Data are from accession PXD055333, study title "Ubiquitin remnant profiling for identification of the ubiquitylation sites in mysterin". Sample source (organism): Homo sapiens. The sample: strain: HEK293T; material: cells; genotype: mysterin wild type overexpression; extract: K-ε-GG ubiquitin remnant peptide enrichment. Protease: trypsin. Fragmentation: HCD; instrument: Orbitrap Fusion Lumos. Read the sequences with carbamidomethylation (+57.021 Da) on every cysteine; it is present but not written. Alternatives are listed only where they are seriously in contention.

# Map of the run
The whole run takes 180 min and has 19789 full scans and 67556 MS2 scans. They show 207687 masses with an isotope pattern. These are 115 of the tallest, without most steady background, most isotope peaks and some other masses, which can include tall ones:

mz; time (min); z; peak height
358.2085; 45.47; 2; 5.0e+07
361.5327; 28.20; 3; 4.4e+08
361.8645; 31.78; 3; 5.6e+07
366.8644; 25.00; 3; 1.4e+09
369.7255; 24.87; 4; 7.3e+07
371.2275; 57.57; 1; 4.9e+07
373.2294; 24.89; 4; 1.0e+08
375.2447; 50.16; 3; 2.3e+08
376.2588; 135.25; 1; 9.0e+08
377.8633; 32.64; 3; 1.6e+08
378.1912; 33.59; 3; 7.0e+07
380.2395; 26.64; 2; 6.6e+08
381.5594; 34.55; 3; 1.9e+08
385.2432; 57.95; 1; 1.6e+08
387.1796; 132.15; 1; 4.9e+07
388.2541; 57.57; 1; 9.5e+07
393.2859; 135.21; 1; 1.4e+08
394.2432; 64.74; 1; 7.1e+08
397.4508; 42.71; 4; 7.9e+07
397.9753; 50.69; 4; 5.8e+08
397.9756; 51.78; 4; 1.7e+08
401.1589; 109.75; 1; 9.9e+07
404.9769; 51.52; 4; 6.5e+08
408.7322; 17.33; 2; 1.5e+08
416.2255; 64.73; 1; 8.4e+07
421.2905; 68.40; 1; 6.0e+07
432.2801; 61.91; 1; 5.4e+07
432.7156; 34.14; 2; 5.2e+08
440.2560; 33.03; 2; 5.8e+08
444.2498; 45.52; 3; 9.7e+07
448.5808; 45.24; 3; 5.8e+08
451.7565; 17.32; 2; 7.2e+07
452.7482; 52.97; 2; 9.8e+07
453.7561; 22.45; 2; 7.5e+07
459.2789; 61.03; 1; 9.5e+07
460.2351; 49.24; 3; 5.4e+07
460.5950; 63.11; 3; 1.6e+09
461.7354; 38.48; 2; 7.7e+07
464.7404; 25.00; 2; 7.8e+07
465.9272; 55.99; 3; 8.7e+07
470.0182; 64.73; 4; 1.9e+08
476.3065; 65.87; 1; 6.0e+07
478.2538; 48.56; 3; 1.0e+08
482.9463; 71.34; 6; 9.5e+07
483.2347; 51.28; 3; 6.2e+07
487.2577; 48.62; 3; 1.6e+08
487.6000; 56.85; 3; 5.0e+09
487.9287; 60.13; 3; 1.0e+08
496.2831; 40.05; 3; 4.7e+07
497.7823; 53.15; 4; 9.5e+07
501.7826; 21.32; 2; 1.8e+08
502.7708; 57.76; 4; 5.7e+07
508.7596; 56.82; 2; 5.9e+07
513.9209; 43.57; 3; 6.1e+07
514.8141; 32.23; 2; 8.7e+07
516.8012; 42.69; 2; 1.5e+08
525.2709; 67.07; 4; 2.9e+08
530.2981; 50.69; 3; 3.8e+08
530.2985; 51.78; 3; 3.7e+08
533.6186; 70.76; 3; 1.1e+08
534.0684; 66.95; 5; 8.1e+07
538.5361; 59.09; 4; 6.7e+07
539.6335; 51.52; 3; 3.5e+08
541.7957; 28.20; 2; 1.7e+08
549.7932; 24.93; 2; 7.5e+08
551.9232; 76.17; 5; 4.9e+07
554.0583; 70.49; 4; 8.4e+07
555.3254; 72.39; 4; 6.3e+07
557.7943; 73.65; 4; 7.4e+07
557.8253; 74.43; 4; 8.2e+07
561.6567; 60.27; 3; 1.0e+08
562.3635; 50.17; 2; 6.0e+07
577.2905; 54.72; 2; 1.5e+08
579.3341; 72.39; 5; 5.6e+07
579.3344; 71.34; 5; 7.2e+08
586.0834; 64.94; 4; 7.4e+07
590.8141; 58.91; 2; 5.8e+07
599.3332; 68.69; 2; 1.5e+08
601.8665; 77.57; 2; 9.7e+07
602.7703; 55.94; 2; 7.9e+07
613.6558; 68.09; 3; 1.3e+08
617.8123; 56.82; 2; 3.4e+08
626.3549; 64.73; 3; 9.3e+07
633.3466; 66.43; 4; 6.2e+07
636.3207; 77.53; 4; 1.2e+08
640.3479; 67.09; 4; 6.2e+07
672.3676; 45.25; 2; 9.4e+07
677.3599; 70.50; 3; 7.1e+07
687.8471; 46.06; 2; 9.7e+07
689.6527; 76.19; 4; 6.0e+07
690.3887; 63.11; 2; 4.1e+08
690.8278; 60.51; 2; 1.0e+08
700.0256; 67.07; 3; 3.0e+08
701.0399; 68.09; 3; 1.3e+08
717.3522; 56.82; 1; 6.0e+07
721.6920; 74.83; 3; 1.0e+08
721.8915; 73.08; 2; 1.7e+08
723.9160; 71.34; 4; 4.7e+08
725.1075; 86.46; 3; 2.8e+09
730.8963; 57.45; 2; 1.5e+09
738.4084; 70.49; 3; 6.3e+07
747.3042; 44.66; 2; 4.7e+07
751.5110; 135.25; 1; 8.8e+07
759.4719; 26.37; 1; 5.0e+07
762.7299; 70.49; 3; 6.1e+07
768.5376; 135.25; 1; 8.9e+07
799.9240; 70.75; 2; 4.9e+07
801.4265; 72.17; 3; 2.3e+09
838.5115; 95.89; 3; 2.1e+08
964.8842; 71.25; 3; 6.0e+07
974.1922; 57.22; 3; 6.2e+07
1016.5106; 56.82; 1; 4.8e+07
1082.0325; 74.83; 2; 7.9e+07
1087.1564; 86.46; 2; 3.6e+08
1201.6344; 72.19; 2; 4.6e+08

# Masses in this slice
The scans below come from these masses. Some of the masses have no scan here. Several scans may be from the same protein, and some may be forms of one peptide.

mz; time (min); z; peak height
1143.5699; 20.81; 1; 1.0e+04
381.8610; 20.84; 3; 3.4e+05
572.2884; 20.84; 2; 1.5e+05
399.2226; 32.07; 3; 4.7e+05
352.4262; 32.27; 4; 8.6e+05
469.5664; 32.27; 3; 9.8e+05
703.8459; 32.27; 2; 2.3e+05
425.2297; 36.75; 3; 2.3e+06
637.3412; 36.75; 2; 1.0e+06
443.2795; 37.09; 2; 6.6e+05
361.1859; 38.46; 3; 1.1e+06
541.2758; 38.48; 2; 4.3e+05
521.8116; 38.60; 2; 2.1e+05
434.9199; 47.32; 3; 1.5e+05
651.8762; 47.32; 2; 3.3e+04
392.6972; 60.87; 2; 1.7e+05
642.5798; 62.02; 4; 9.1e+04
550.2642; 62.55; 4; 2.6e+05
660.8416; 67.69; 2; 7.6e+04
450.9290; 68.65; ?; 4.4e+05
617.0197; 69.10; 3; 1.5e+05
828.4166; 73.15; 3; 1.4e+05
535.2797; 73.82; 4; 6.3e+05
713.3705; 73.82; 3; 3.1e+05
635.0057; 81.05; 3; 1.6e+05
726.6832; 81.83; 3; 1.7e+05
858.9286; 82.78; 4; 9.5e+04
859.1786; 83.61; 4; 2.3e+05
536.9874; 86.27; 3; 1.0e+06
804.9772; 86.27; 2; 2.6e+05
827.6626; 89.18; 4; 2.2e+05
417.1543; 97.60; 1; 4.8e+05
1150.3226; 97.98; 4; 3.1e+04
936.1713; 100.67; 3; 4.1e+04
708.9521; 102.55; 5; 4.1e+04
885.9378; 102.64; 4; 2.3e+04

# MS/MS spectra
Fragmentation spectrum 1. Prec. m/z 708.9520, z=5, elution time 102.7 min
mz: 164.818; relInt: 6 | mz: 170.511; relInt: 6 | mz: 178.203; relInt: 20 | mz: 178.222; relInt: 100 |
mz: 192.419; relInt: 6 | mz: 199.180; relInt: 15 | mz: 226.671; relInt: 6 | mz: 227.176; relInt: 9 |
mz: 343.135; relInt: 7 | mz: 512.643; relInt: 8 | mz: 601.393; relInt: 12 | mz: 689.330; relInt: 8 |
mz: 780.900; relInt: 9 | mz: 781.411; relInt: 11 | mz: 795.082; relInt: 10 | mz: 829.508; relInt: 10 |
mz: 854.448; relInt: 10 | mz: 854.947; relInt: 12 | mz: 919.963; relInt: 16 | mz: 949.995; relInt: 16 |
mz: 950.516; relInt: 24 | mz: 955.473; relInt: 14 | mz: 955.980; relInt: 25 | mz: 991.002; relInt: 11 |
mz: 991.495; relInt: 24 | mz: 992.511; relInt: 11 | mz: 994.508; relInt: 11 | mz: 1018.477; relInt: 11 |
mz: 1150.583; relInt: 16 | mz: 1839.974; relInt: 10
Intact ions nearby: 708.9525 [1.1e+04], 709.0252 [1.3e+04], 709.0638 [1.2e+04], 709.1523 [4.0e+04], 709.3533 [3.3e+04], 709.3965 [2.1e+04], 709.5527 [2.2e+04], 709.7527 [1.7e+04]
Putative peptide: ATSNICTAQALLANMAAMFAIYHGSHGLEHIAR [60%]
Protein: Glycine dehydrogenase (decarboxylating), mitochondrial (GLDC, P23378), if the peptide is right
Fragment assignments:
955.980 → y17(2+)+i
991.495 → y18(2+)+i
919.963 → y16(2+)
955.473 → y17(2+)
854.947 → y15(2+)+i
1018.477 → b10
991.002 → y18(2+)
854.448 → y15(2+)
780.900 → y14(2+)

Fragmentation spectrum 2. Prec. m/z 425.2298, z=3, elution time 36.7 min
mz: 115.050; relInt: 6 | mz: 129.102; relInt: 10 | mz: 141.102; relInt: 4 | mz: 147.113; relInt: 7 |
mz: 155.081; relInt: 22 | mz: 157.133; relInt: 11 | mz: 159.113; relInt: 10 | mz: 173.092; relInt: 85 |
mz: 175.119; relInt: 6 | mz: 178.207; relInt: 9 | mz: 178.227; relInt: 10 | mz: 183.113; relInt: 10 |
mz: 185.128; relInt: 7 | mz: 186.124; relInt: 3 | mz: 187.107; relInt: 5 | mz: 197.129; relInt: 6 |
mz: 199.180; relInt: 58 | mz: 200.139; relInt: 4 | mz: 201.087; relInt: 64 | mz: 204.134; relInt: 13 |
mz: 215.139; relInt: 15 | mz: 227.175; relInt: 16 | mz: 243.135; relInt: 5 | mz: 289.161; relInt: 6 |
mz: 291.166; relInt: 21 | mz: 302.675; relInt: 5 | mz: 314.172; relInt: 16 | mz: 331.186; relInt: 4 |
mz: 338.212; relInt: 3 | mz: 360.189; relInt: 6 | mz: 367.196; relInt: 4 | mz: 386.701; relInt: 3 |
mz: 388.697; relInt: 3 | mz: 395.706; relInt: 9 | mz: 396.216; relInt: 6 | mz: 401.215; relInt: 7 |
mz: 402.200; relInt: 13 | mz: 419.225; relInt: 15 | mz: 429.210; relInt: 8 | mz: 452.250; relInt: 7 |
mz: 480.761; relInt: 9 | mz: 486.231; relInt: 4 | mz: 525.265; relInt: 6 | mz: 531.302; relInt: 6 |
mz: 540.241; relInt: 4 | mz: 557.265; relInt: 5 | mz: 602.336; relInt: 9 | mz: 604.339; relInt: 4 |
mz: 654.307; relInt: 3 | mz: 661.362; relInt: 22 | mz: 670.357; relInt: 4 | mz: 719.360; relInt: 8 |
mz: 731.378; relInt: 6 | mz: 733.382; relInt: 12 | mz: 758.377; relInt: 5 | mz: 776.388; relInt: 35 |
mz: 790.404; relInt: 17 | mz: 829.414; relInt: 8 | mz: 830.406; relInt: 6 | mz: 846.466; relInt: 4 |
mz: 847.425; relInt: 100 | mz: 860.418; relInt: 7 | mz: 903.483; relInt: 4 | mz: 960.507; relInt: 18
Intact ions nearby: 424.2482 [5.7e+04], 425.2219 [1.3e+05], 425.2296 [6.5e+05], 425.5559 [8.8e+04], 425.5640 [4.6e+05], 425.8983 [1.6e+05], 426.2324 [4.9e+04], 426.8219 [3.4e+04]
Putative peptide: AEIIADK[+114.0429]QSGK [99%]
Protein: Heterogeneous nuclear ribonucleoprotein A0 (HNRNPA0, Q13151)
Fragment assignments:
847.425 → y7
173.092 → a2
201.087 → b2
199.180 → internal-II-CO
776.388 → y6
661.362 → y5
291.166 → y3
960.507 → y8
227.175 → internal-II
314.172 → b3
215.139 → internal-EI-CO
419.225 → y4
204.134 → y2
402.200 → y4-NH3
157.133 → internal-IA-CO
129.102 → y1-H2O
480.761 → y8(2+)
429.210 → internal-ADK[+114.0429]
829.414 → y7-H2O
185.128 → internal-IA
147.113 → y1
401.215 → y4-H2O
830.406 → y7-NH3
243.135 → internal-EI
758.377 → y6-H2O
187.107 → y2-NH3
557.265 → internal-ADK[+114.0429]Q
331.186 → y5(2+)
486.231 → internal-DK[+114.0429]Q
388.697 → y6(2+)
186.124 → y2-H2O

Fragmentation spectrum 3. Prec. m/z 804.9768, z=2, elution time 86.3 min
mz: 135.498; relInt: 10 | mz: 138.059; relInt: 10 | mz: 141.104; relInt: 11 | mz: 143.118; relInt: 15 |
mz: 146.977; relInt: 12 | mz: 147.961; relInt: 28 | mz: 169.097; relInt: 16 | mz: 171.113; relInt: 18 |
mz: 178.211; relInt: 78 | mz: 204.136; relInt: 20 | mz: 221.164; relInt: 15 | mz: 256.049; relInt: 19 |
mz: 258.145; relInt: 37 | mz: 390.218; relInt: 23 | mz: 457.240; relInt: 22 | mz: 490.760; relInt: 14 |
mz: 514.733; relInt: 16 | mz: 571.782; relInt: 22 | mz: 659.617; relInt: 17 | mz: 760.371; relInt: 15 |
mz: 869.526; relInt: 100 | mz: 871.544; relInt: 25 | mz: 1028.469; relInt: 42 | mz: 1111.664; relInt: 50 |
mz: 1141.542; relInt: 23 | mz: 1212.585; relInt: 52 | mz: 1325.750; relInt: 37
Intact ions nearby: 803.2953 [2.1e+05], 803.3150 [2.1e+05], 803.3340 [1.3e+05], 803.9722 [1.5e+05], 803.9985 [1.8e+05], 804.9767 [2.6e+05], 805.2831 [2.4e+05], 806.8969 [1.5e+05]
Putative peptide: GLIDVK[+114.0429]PLGVIWGK [90%]
Protein: Ubiquitin-like domain-containing CTD phosphatase 1 (UBLCP1, Q8WVY7)
Fragment assignments:
869.526 → y8
1111.664 → y9
1325.750 → y11
390.218 → y3
457.240 → internal-DVK[+114.0429]
204.136 → y2
171.113 → b2
143.118 → a2

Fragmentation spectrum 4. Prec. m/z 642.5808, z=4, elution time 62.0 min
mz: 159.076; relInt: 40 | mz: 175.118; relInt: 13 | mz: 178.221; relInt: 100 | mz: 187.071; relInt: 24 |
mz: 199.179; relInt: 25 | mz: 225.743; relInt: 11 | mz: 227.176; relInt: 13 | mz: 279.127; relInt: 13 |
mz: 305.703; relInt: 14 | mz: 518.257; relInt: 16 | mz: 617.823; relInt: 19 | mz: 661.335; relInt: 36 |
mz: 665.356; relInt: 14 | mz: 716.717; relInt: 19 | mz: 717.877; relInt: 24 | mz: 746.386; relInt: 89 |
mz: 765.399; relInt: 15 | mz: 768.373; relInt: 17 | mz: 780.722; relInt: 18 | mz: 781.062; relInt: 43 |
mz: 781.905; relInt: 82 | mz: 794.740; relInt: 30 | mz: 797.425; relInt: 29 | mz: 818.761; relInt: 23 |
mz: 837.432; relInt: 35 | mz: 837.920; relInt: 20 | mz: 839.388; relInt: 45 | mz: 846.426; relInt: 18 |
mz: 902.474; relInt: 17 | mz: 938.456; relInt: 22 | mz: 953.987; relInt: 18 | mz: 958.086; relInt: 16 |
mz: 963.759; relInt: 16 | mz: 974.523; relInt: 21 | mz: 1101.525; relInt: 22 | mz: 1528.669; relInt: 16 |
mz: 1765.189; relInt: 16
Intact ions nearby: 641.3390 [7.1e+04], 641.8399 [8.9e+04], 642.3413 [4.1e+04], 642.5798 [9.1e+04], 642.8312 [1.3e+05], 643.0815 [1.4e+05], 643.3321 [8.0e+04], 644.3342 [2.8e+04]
Putative peptide: DASFK[+114.0429]TLQAGLSSNHVSHGEVLR [90%]
Protein: Elongator complex protein 1 (ELP1, O95163)
Fragment assignments:
746.386 → y14(2+)
781.905 → y15(2+)
159.076 → a2
661.335 → y12(2+)
837.432 → y16-NH3(2+)
797.425 → y7
717.877 → y13(2+)
187.071 → b2
617.823 → y11(2+)
902.474 → y17(2+)
765.399 → y20(3+)
175.118 → y1

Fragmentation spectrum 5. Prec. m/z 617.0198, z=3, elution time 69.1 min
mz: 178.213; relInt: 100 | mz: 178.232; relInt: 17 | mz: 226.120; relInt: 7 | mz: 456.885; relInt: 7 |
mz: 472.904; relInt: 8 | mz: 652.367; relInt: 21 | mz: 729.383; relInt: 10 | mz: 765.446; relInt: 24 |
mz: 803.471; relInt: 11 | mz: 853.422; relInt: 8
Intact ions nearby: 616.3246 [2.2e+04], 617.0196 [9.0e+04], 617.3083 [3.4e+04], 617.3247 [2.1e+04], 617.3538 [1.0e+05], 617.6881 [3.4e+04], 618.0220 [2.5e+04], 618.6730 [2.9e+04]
Putative peptide: DKDKELLK[+114.0429]LTQYLK [80%]; else DKDK[+114.0429]ELLKLTQYLK [5%]
Protein: Ubiquitin-like domain-containing CTD phosphatase 1 (UBLCP1, Q8WVY7)
Fragment assignments, taking the likeliest candidate:
765.446 → y6
652.367 → y5
803.471 → y12(2+)
729.383 → b6
226.120 → b2-H2O

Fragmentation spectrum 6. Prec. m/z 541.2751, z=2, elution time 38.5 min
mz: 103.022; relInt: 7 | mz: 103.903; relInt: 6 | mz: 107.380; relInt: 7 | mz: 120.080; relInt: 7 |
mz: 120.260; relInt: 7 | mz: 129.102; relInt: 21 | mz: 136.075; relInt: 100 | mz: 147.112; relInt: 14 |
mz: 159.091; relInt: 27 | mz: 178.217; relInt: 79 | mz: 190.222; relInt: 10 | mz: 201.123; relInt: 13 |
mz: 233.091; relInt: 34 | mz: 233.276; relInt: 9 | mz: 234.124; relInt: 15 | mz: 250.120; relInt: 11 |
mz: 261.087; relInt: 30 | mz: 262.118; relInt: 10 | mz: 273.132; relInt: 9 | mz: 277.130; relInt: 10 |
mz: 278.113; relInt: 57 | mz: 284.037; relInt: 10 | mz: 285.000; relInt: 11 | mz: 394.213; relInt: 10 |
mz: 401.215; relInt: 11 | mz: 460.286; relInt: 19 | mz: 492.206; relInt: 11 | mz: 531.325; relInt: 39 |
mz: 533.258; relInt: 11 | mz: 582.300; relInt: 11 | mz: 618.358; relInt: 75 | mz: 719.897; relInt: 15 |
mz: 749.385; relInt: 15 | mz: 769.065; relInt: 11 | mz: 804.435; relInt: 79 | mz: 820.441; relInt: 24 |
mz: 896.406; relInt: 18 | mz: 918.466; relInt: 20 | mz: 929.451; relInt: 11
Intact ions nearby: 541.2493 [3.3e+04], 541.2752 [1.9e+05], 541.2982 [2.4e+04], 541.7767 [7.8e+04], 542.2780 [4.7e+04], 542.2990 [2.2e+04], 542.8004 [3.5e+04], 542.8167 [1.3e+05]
Putative peptide: YNWSAK[+114.0429]AK [99%]
Protein: Large ribosomal subunit protein eL37 (RPL37, P61927)
Fragment assignments:
136.075 → imm Y
804.435 → y6
618.358 → y5
278.113 → b2
531.325 → y4
261.087 → b2-NH3
159.091 → imm W
129.102 → y1-H2O
918.466 → y7
460.286 → y3
147.112 → y1
201.123 → y2-NH3
250.120 → a2
401.215 → internal-SAK[+114.0429]
394.213 → y6-NH3(2+)

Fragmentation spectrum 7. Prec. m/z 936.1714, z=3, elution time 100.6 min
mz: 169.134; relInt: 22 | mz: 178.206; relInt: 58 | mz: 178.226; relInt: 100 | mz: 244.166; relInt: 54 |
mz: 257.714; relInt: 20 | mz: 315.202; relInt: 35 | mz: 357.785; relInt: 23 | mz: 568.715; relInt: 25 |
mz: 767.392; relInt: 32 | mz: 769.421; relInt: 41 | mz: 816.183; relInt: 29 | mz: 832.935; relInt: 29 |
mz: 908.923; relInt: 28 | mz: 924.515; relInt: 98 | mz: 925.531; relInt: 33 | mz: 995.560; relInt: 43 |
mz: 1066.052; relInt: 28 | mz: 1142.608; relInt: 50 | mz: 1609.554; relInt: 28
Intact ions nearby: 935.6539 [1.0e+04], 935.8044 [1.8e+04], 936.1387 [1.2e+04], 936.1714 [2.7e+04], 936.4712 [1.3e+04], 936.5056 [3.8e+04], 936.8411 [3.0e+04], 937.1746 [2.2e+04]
Putative peptide: LQAK[+114.0429]DVPVAEEVSALFAGELNPVAPK [60%]
Protein: AP-3 complex subunit delta-1 (AP3D1, O14617), if the peptide is right
Fragment assignments:
924.515 → y9
244.166 → y2
1142.608 → y11
995.560 → y10
769.421 → b6
315.202 → y3
767.392 → b14-H2O(2+)

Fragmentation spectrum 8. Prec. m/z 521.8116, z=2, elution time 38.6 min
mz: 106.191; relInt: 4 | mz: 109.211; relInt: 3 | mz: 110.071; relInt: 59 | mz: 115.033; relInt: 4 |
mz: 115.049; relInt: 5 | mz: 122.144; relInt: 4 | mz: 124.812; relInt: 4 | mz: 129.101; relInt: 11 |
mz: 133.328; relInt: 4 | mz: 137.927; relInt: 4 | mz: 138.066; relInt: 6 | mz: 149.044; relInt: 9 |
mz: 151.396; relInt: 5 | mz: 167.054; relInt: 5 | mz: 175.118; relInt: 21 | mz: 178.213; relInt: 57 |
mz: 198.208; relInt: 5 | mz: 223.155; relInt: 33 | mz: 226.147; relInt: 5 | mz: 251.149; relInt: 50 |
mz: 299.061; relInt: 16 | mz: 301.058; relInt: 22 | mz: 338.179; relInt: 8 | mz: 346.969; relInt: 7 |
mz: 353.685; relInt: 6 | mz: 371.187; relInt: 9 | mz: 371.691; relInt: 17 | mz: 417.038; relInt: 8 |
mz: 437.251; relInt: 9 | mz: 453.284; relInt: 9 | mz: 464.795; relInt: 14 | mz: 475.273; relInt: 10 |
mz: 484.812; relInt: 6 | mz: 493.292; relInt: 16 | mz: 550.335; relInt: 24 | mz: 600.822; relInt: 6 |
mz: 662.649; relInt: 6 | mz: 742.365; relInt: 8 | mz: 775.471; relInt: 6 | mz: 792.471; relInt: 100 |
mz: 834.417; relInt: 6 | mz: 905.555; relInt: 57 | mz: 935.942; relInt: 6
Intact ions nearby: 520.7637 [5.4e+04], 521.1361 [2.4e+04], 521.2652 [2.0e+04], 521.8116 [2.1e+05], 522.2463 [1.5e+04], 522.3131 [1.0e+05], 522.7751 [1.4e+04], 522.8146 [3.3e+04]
Putative peptide: HLK[+114.0429]IVYR [99%]
Protein: Large ribosomal subunit protein eL37 (RPL37, P61927)
Fragment assignments:
792.471 → y5
110.071 → imm H
905.555 → y6
251.149 → b2
223.155 → a2
550.335 → y4
175.118 → y1
493.292 → b3
475.273 → b3-H2O
453.284 → y6(2+)
437.251 → y3
338.179 → y2

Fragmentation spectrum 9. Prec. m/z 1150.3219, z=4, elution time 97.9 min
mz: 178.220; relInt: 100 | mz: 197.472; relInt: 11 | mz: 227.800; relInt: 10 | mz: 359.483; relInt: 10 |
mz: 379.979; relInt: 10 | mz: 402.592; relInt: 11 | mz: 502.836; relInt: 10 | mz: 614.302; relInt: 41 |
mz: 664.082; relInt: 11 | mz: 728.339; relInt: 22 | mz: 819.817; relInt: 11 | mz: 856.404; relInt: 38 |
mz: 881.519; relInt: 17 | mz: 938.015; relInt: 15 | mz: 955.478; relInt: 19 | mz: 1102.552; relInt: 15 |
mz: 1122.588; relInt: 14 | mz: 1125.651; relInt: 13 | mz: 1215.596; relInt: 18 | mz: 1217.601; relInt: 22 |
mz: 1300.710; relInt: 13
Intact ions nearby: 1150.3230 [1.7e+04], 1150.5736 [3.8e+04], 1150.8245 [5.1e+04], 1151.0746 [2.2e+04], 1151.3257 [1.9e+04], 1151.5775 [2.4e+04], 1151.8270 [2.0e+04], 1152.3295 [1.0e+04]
Putative peptide: DLGNLVLRPFGLSTENFQIK[+114.0429]QDSSTGSYSINFVQNPNNNR [60%]
Protein: Tetratricopeptide repeat protein 1 (TTC1, Q99614), if the peptide is right
Fragment assignments:
614.302 → y5
856.404 → y7
728.339 → y6
955.478 → y8
881.519 → b8
1102.552 → y9
1125.651 → b10

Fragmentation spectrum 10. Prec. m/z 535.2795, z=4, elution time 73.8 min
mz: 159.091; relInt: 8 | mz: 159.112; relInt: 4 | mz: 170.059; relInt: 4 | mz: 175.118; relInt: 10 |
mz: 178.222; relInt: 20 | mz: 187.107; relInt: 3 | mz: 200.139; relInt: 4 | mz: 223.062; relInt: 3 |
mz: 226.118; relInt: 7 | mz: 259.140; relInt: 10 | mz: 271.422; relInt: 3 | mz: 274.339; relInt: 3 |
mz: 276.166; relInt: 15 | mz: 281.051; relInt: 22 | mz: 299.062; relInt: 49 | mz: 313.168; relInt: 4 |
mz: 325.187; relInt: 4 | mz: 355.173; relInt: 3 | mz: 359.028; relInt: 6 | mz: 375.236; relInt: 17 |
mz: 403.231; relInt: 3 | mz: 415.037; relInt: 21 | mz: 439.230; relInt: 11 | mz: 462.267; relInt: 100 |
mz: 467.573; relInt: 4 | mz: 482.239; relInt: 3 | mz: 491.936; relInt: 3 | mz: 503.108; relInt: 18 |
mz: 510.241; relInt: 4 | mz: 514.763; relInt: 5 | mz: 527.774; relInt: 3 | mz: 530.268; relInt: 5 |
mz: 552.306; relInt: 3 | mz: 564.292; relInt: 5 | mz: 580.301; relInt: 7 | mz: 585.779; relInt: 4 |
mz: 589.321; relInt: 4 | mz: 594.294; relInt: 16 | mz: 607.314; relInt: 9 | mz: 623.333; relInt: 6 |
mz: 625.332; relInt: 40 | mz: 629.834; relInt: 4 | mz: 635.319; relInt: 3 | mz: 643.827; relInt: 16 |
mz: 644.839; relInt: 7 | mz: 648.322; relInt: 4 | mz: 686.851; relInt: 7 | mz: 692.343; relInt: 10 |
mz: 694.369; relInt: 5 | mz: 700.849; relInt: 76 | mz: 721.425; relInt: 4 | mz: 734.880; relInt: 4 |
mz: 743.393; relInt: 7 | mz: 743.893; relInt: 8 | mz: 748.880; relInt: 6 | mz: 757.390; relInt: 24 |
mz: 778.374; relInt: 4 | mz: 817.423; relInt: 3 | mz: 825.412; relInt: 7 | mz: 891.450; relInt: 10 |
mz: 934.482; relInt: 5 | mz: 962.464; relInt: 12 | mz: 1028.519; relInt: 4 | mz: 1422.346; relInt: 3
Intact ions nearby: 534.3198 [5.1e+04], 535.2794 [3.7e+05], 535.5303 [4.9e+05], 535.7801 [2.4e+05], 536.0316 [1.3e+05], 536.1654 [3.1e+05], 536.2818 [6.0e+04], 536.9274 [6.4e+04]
Putative peptide: WSVHIAMHPQVNIYSVTR [99%]
Protein: Fascin (FSCN1, Q16658)
Fragment assignments:
462.267 → y4
700.849 → b12(2+)
625.332 → y5
757.390 → b13(2+)
375.236 → y3
643.827 → b11(2+)
594.294 → b10(2+)
276.166 → y2
962.464 → b8
439.230 → internal-PQVN
175.118 → y1
692.343 → b12-NH3(2+)
259.140 → y2-NH3
607.314 → y5-H2O
159.091 → imm W
825.412 → b7
580.301 → y10-NH3(2+)
226.118 → internal-PQ
623.333 → b5
748.880 → b13-NH3(2+)
694.369 → b6
530.268 → b9(2+)
510.241 → b4
585.779 → b10-NH3(2+)
325.187 → internal-PQV
589.321 → y15(3+)
159.112 → internal-SV-CO
313.168 → y5(2+)
467.573 → b12(3+)
635.319 → b11-NH3(2+)
187.107 → internal-SV
355.173 → b3-H2O

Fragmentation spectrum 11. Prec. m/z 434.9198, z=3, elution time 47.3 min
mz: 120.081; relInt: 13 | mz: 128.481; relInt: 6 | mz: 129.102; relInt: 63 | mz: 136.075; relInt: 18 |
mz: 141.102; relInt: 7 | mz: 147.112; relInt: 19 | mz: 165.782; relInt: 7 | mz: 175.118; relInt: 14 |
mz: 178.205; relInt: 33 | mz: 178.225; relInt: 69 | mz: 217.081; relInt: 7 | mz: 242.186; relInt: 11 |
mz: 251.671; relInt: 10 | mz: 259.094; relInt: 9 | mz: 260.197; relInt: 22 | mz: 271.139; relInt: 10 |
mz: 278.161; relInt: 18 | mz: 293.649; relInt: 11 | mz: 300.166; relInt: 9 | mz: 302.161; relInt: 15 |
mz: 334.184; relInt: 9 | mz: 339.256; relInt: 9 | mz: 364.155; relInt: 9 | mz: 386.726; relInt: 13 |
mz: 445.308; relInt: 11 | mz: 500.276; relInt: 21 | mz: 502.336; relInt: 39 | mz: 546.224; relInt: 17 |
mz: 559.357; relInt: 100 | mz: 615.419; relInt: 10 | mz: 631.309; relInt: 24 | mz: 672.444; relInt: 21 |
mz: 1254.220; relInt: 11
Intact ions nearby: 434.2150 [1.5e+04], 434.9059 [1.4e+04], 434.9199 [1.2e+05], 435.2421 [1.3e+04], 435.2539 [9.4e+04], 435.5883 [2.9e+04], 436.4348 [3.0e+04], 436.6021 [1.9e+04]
Putative peptide: LKEEMLGK[+114.0429]LK [99%]
Protein: Tetratricopeptide repeat protein 1 (TTC1, Q99614)
Fragment assignments:
559.357 → y4
129.102 → y1-H2O
502.336 → y3
631.309 → b5
260.197 → y2
672.444 → y5
500.276 → b4
147.112 → y1
242.186 → b2
251.671 → y3(2+)
300.166 → internal-GK[+114.0429]
259.094 → internal-EE

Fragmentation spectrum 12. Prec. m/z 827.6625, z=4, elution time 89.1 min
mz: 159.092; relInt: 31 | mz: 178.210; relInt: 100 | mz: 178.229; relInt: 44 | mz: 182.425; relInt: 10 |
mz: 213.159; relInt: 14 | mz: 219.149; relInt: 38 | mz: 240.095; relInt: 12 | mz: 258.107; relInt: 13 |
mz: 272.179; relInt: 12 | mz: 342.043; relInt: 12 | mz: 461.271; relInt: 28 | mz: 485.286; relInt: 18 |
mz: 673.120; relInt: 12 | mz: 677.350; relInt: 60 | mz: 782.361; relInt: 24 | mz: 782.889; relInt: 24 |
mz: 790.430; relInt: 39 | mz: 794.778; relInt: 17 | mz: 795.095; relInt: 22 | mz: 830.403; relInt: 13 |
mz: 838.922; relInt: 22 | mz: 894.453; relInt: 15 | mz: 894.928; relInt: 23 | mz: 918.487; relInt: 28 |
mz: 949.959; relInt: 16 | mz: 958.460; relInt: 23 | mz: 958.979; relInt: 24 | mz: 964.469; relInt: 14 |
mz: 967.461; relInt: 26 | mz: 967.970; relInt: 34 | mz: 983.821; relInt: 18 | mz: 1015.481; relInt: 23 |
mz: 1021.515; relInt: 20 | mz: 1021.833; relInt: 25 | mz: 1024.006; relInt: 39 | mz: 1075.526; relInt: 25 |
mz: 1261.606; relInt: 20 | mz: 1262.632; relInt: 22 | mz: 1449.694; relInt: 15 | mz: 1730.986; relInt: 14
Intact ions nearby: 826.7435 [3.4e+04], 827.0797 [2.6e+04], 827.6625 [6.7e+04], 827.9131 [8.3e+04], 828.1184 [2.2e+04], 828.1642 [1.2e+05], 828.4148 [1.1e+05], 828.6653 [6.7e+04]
Putative peptide: not identified

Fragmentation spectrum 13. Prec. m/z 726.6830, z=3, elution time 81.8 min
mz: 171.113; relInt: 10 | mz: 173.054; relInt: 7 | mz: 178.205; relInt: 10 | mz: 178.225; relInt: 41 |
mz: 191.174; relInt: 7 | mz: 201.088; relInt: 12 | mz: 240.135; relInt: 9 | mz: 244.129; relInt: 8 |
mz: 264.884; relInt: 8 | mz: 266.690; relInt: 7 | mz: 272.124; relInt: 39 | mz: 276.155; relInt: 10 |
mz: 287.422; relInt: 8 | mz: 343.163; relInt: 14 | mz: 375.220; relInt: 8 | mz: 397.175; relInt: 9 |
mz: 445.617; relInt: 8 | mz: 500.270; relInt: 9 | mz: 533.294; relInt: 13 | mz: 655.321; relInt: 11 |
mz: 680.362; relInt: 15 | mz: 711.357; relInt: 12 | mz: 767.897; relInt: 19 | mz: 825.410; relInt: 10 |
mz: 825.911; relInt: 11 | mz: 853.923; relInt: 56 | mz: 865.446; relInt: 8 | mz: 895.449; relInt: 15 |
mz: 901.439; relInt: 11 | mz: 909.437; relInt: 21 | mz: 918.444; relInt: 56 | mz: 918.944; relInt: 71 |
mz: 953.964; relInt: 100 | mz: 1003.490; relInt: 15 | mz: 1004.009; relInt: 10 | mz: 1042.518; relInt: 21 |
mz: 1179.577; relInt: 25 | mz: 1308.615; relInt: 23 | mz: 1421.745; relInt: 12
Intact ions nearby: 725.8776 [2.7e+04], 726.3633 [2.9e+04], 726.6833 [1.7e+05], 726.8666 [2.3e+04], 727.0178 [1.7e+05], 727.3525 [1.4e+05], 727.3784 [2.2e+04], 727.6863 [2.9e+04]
Putative peptide: GDVAEGDLIEHFSQFGTVEK [99%]
Protein: Heterogeneous nuclear ribonucleoprotein A0 (HNRNPA0, Q13151)
Fragment assignments:
953.964 → y17(2+)
918.944 → y16(2+)+i
853.923 → y15(2+)
918.444 → y16(2+)
272.124 → b3
1179.577 → y10
1308.615 → y11
909.437 → y16-H2O(2+)
1042.518 → y9
767.897 → y13(2+)
895.449 → y8
680.362 → y6
1003.490 → y18(2+)
343.163 → b4
533.294 → y5
201.088 → internal-AE
711.357 → y12(2+)
825.911 → y14(2+)+i
171.113 → internal-VA
825.410 → y14(2+)
276.155 → y2
244.129 → a3
375.220 → y3
173.054 → b2

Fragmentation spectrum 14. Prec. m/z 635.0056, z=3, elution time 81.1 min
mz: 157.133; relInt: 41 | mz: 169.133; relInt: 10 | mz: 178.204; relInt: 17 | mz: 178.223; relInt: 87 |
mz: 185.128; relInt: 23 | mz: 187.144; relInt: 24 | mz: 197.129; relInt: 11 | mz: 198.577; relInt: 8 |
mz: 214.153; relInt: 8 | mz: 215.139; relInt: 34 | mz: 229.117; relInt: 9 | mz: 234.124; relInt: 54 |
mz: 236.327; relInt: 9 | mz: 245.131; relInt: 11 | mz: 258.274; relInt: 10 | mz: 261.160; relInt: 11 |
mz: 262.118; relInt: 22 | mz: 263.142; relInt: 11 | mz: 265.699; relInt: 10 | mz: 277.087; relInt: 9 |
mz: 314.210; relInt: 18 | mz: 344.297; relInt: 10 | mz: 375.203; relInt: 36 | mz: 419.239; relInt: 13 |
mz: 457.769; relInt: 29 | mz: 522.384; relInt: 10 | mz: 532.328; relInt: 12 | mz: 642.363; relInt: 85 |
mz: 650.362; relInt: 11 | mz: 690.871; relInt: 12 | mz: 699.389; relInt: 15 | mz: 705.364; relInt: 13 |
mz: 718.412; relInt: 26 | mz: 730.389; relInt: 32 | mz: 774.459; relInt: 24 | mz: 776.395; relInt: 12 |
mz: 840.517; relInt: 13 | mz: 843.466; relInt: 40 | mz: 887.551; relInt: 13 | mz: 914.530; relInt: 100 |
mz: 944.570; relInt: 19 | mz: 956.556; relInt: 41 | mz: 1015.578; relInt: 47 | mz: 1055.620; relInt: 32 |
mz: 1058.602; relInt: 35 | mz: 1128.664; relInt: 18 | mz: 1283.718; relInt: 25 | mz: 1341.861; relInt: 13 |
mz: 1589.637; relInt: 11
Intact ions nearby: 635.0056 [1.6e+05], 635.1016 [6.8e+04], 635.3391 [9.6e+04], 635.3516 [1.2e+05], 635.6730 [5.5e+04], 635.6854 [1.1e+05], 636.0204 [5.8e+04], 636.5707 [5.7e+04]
Putative peptide: NFLMNPQNGLK[+114.0429]IRPF [99%]
Protein: Ubiquitin-like domain-containing CTD phosphatase 1 (UBLCP1, Q8WVY7)
Fragment assignments:
642.363 → y10(2+)
234.124 → a2
375.203 → b3
1058.602 → y8
1283.718 → y10
774.459 → y5
262.118 → b2
944.570 → y7
699.389 → y11(2+)
419.239 → y3
887.551 → y6
690.871 → y11-NH3(2+)
532.328 → y4
245.131 → y2-H2O
263.142 → y2

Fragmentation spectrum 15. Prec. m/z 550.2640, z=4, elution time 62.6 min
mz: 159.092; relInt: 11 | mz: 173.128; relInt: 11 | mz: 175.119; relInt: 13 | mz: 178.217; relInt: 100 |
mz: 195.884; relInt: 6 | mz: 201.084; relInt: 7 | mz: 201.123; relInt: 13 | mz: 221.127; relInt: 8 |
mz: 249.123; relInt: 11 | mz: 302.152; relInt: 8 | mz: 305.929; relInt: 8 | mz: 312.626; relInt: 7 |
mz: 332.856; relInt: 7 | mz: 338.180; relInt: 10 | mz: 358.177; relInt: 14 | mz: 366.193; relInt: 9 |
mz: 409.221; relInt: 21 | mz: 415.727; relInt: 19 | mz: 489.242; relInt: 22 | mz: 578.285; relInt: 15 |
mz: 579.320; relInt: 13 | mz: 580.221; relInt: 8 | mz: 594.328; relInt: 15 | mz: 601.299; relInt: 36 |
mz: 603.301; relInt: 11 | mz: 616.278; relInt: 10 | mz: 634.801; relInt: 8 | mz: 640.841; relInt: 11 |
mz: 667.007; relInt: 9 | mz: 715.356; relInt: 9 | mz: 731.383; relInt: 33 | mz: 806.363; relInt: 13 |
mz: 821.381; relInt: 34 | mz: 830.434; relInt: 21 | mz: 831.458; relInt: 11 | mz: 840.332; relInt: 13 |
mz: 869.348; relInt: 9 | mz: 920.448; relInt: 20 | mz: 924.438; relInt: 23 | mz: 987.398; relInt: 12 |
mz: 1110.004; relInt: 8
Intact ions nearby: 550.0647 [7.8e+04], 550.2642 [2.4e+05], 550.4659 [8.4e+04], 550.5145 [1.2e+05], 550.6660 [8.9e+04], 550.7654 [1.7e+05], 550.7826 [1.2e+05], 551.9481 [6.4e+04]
Putative peptide: EAMEHPYFYTVVK[+114.0429]DQAR [90%]
Protein: Casein kinase II subunit alpha (CSNK2A1, P68400) (or a close relative)
Fragment assignments:
731.383 → y5
489.242 → y4
830.434 → y6
415.727 → y6(2+)
175.119 → y1
840.332 → b7-H2O
987.398 → b8-H2O
366.193 → y5(2+)
580.221 → b5-H2O
201.084 → b2

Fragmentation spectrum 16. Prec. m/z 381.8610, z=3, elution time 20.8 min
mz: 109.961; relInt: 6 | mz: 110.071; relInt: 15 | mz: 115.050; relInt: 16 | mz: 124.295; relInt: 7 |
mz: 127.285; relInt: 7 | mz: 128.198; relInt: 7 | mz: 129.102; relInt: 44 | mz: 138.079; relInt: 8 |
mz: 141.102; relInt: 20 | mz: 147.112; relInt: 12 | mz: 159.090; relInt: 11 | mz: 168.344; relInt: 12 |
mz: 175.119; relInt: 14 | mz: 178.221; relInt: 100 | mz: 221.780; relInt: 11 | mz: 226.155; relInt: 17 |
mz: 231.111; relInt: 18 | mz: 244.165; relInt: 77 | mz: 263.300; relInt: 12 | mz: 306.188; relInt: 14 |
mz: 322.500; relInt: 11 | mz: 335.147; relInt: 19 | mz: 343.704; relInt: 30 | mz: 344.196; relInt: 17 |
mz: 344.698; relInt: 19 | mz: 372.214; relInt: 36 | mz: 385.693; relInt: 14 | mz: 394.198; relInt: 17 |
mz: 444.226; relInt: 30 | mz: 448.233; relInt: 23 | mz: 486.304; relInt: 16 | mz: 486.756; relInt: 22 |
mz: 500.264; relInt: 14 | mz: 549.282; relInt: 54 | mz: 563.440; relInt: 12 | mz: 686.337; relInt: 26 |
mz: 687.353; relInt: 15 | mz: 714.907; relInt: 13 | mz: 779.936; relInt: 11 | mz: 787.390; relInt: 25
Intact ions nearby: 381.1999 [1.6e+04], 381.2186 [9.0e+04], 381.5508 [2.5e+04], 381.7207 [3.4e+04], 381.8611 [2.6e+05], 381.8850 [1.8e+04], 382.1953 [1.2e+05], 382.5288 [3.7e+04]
Putative peptide: NK[+114.0429]THTLCR [99%]
Protein: Large ribosomal subunit protein eL37 (RPL37, P61927)
Fragment assignments:
549.282 → y4
686.337 → y5
787.390 → y6
448.233 → y3
335.147 → y2
394.198 → y6(2+)
110.071 → imm H
175.119 → y1

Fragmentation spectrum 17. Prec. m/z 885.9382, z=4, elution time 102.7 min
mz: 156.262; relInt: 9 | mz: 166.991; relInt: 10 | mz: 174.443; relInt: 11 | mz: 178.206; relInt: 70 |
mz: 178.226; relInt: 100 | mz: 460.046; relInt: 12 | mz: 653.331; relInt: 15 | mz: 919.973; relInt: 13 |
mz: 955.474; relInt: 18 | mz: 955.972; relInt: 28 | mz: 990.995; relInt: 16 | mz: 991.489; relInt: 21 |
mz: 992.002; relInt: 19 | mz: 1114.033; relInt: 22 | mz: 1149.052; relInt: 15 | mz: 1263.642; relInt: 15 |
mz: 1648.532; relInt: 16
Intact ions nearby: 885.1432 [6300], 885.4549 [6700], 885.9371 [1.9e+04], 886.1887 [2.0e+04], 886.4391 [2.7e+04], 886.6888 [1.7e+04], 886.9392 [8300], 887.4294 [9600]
Putative peptide: ATSNICTAQALLANMAAMFAIYHGSHGLEHIAR [60%]
Protein: Glycine dehydrogenase (decarboxylating), mitochondrial (GLDC, P23378), if the peptide is right
Fragment assignments:
955.972 → y17(2+)+i
991.489 → y18(2+)+i
955.474 → y17(2+)
990.995 → y18(2+)
1149.052 → y21(2+)
919.973 → y16(2+)

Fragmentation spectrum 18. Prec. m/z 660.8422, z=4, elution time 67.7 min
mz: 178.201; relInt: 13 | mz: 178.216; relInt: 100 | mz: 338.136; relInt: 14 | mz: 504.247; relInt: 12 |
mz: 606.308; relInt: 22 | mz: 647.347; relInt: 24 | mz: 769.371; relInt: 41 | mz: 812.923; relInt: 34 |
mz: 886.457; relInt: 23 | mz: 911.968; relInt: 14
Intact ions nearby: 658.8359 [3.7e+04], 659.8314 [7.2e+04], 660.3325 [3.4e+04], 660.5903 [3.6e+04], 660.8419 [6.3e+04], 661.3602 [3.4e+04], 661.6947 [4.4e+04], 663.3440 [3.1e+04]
Putative peptide: RTELFIAAEGIHTGQFVYCGK[+114.0429]K with an M+1 precursor [55%]; else RTELFIAAEGIHTGQFVYCGKK[+114.0429] with an M+1 precursor [5%]
Protein: Large ribosomal subunit protein uL2 (RPL8, P62917), if the peptide is right
Fragment assignments, taking the likeliest candidate:
769.371 → y5
812.923 → b15(2+)
647.347 → b5
886.457 → b16(2+)
606.308 → y4

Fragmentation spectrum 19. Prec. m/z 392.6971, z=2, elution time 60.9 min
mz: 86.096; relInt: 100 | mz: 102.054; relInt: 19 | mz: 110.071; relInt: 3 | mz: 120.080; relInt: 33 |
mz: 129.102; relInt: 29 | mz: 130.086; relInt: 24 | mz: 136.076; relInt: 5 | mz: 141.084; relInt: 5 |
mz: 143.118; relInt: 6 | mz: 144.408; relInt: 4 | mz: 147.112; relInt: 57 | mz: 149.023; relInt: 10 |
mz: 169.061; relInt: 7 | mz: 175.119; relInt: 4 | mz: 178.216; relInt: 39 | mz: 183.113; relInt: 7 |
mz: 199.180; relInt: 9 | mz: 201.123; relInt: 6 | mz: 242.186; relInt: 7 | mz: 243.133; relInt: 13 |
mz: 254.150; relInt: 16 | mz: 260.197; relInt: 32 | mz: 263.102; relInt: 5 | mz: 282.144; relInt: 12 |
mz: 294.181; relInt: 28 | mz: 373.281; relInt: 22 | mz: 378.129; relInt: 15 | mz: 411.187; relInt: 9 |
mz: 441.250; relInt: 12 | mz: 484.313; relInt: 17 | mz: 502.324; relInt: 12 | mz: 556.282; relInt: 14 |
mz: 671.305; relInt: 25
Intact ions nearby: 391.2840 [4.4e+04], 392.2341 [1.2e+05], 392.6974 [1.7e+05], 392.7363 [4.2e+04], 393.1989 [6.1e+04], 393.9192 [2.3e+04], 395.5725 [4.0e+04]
Putative peptide: no peptide assigned

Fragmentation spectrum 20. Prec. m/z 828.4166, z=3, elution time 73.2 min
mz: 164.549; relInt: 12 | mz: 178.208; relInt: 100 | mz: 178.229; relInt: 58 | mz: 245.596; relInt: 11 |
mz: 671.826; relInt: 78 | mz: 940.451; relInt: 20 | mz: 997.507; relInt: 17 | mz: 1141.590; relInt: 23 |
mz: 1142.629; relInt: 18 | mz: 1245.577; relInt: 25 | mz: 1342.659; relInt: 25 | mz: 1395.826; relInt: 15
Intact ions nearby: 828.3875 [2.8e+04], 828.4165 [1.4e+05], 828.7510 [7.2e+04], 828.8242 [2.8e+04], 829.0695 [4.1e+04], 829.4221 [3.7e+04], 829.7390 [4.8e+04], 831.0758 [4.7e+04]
Putative peptide: K[+114.0429]QIWTLEQPPDEAGSAAVCLR [60%]
Protein: Fascin (FSCN1, Q16658), if the peptide is right
Fragment assignments:
671.826 → y13(2+)
1245.577 → y12
1342.659 → y13
1141.590 → b8

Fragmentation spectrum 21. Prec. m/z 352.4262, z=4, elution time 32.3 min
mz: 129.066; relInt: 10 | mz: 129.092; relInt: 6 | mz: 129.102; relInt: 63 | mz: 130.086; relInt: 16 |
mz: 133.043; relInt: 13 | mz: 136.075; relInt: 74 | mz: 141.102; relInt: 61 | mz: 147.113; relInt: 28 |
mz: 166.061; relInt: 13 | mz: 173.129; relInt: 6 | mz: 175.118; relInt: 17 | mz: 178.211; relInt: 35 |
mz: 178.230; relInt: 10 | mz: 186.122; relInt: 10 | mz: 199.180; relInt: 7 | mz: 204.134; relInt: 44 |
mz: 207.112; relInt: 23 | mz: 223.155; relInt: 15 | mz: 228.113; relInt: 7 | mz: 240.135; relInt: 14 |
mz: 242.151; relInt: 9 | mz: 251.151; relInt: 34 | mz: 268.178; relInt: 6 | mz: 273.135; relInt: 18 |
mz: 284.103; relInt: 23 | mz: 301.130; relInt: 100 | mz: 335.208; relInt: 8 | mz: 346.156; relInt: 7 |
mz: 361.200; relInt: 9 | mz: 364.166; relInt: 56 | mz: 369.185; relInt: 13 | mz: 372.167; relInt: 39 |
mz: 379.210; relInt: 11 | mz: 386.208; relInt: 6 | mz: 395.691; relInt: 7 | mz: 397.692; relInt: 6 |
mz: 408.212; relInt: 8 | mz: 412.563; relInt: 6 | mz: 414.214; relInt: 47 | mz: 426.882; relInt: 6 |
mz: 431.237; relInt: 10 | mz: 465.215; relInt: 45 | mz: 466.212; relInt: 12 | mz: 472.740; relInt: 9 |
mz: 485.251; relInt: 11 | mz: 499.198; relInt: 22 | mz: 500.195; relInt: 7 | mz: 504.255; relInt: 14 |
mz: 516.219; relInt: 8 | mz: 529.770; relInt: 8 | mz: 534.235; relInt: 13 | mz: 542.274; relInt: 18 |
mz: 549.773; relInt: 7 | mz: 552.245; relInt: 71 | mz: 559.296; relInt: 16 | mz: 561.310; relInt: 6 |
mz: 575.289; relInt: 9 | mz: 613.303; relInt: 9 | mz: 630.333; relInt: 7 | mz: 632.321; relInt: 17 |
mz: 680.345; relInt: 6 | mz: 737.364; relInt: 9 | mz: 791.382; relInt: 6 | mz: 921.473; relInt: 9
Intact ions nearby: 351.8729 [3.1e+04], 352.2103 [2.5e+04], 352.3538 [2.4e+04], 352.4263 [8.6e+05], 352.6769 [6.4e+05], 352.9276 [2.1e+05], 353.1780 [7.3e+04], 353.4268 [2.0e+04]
Putative peptide: AYHLQK[+114.0429]STCGK [99%]
Protein: Large ribosomal subunit protein eL37 (RPL37, P61927)
Fragment assignments:
136.075 → imm Y
552.245 → y5
129.102 → y1-H2O
364.166 → y3
414.214 → internal-YHL
465.215 → y4
204.134 → y2
372.167 → b3
147.113 → y1
207.112 → a2
542.274 → internal-YHLQ
130.086 → y1-NH3
133.043 → imm C(cam)
534.235 → y5-H2O
379.210 → internal-HLQ
485.251 → b4
186.122 → y2-H2O
613.303 → b5
346.156 → y3-H2O
397.692 → y6(2+)

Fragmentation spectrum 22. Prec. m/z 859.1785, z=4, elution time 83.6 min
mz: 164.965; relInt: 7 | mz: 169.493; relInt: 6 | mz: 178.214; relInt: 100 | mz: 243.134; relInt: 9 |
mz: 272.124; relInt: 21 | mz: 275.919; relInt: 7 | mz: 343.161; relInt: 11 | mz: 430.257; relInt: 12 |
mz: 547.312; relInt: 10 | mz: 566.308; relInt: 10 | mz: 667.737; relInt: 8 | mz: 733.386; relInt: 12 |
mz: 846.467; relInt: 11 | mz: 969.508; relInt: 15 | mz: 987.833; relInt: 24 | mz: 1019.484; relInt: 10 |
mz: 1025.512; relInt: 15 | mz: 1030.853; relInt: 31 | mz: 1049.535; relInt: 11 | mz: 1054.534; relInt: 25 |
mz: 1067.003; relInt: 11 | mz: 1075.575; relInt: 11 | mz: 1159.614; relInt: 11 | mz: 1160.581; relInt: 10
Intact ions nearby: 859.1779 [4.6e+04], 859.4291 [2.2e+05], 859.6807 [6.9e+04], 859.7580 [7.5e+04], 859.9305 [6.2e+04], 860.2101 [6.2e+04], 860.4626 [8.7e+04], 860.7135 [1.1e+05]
Putative peptide: GDVAEGDLIEHFSQFGTVEK[+114.0429]AEIIADKQSGK with an M+1 precursor [90%]
Protein: Heterogeneous nuclear ribonucleoprotein A0 (HNRNPA0, Q13151)
Fragment assignments:
1030.853 → y27(3+)
1054.534 → y28(3+)
987.833 → y26(3+)
272.124 → b3
733.386 → y7
846.467 → y8
1159.614 → y11
343.161 → b4
1075.575 → y19(2+)
547.312 → y5
243.134 → internal-IE

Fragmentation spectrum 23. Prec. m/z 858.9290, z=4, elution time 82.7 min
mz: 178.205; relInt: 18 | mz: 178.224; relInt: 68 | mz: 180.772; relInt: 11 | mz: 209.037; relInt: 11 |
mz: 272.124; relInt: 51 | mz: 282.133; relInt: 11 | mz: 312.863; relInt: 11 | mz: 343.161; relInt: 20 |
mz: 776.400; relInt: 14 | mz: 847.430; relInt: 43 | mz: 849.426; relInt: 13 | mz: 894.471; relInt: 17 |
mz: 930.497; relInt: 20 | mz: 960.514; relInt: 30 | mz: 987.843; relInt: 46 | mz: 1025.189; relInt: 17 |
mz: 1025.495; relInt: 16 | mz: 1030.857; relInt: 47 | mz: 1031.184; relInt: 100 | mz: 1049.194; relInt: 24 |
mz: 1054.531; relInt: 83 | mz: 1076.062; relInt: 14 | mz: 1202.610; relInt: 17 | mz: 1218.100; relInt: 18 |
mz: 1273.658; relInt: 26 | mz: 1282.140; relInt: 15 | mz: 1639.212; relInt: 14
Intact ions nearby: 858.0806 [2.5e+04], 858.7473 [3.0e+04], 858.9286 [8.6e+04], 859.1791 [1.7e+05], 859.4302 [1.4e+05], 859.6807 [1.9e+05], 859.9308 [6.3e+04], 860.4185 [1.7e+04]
Against scan 2, the neutral mass is about 2159.02 Da heavier. Recurring here: scan 2's y6, y7 and y8.
Putative peptide: GDVAEGDLIEHFSQFGTVEKAEIIADK[+114.0429]QSGK [90%]
Protein: Heterogeneous nuclear ribonucleoprotein A0 (HNRNPA0, Q13151)
Fragment assignments:
1031.184 → y27(3+)+i
1054.531 → y28(3+)
272.124 → b3
1030.857 → y27(3+)
987.843 → y26(3+)
847.430 → y7
960.514 → y8
1273.658 → y11
930.497 → y24(3+)
343.161 → b4
894.471 → y16(2+)
1282.140 → y22(2+)
776.400 → y6

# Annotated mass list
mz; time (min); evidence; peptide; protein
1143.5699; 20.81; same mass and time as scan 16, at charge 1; NK[+114.0429]THTLCR; RPL37
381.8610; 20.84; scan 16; NK[+114.0429]THTLCR; RPL37
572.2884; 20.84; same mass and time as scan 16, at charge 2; NK[+114.0429]THTLCR; RPL37
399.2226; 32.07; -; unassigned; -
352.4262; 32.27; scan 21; AYHLQK[+114.0429]STCGK; RPL37
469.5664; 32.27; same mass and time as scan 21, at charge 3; AYHLQK[+114.0429]STCGK; RPL37
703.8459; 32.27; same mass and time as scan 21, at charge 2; AYHLQK[+114.0429]STCGK; RPL37
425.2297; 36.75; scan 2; AEIIADK[+114.0429]QSGK; HNRNPA0
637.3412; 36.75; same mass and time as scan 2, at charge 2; AEIIADK[+114.0429]QSGK; HNRNPA0
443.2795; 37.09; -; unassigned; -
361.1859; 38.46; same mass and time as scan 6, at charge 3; YNWSAK[+114.0429]AK; RPL37
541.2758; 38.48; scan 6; YNWSAK[+114.0429]AK; RPL37
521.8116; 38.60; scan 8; HLK[+114.0429]IVYR; RPL37
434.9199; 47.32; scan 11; LKEEMLGK[+114.0429]LK; TTC1
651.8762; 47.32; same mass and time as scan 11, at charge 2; LKEEMLGK[+114.0429]LK; TTC1
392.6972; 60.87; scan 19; unassigned; -
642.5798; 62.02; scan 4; DASFK[+114.0429]TLQAGLSSNHVSHGEVLR; ELP1
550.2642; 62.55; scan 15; EAMEHPYFYTVVK[+114.0429]DQAR; CSNK2A1 (or a close relative)
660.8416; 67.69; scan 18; RTELFIAAEGIHTGQFVYCGK[+114.0429]K with an M+1 precursor (uncertain); RPL8, if the peptide is right
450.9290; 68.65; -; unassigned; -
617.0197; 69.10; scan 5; DKDKELLK[+114.0429]LTQYLK (site uncertain); UBLCP1
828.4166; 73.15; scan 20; K[+114.0429]QIWTLEQPPDEAGSAAVCLR (uncertain); FSCN1, if the peptide is right
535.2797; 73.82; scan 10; WSVHIAMHPQVNIYSVTR; FSCN1
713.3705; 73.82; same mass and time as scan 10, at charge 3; WSVHIAMHPQVNIYSVTR; FSCN1
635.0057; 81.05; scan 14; NFLMNPQNGLK[+114.0429]IRPF; UBLCP1
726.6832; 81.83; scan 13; GDVAEGDLIEHFSQFGTVEK; HNRNPA0
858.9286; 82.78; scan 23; GDVAEGDLIEHFSQFGTVEKAEIIADK[+114.0429]QSGK; HNRNPA0
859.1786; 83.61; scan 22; GDVAEGDLIEHFSQFGTVEK[+114.0429]AEIIADKQSGK with an M+1 precursor; HNRNPA0
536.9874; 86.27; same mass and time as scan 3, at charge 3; GLIDVK[+114.0429]PLGVIWGK; UBLCP1
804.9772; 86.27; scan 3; GLIDVK[+114.0429]PLGVIWGK; UBLCP1
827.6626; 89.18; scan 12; unassigned; -
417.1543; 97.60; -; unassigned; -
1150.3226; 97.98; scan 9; DLGNLVLRPFGLSTENFQIK[+114.0429]QDSSTGSYSINFVQNPNNNR (uncertain); TTC1, if the peptide is right
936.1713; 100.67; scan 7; LQAK[+114.0429]DVPVAEEVSALFAGELNPVAPK (uncertain); AP3D1, if the peptide is right
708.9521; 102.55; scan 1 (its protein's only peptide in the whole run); ATSNICTAQALLANMAAMFAIYHGSHGLEHIAR (uncertain); GLDC, if the peptide is right (rests on one peptide)
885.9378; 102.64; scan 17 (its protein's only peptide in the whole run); ATSNICTAQALLANMAAMFAIYHGSHGLEHIAR (uncertain); GLDC, if the peptide is right (rests on one peptide)

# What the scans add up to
- Scans 2, 13, 22 and 23: 3 peptides of Heterogeneous nuclear ribonucleoprotein A0 (HNRNPA0, Q13151). These scans cover residues 107-137 of its 305 residues.
- Scans 3, 5 and 14: 3 peptides of Ubiquitin-like domain-containing CTD phosphatase 1 (UBLCP1, Q8WVY7). These scans cover residues 225-238, 257-271 and 279-292 of its 318 residues.
- Scans 6, 8, 16 and 21: 4 peptides of Large ribosomal subunit protein eL37 (RPL37, P61927). These scans cover residues 13-20, 26-36, 47-54 and 66-72 of its 97 residues.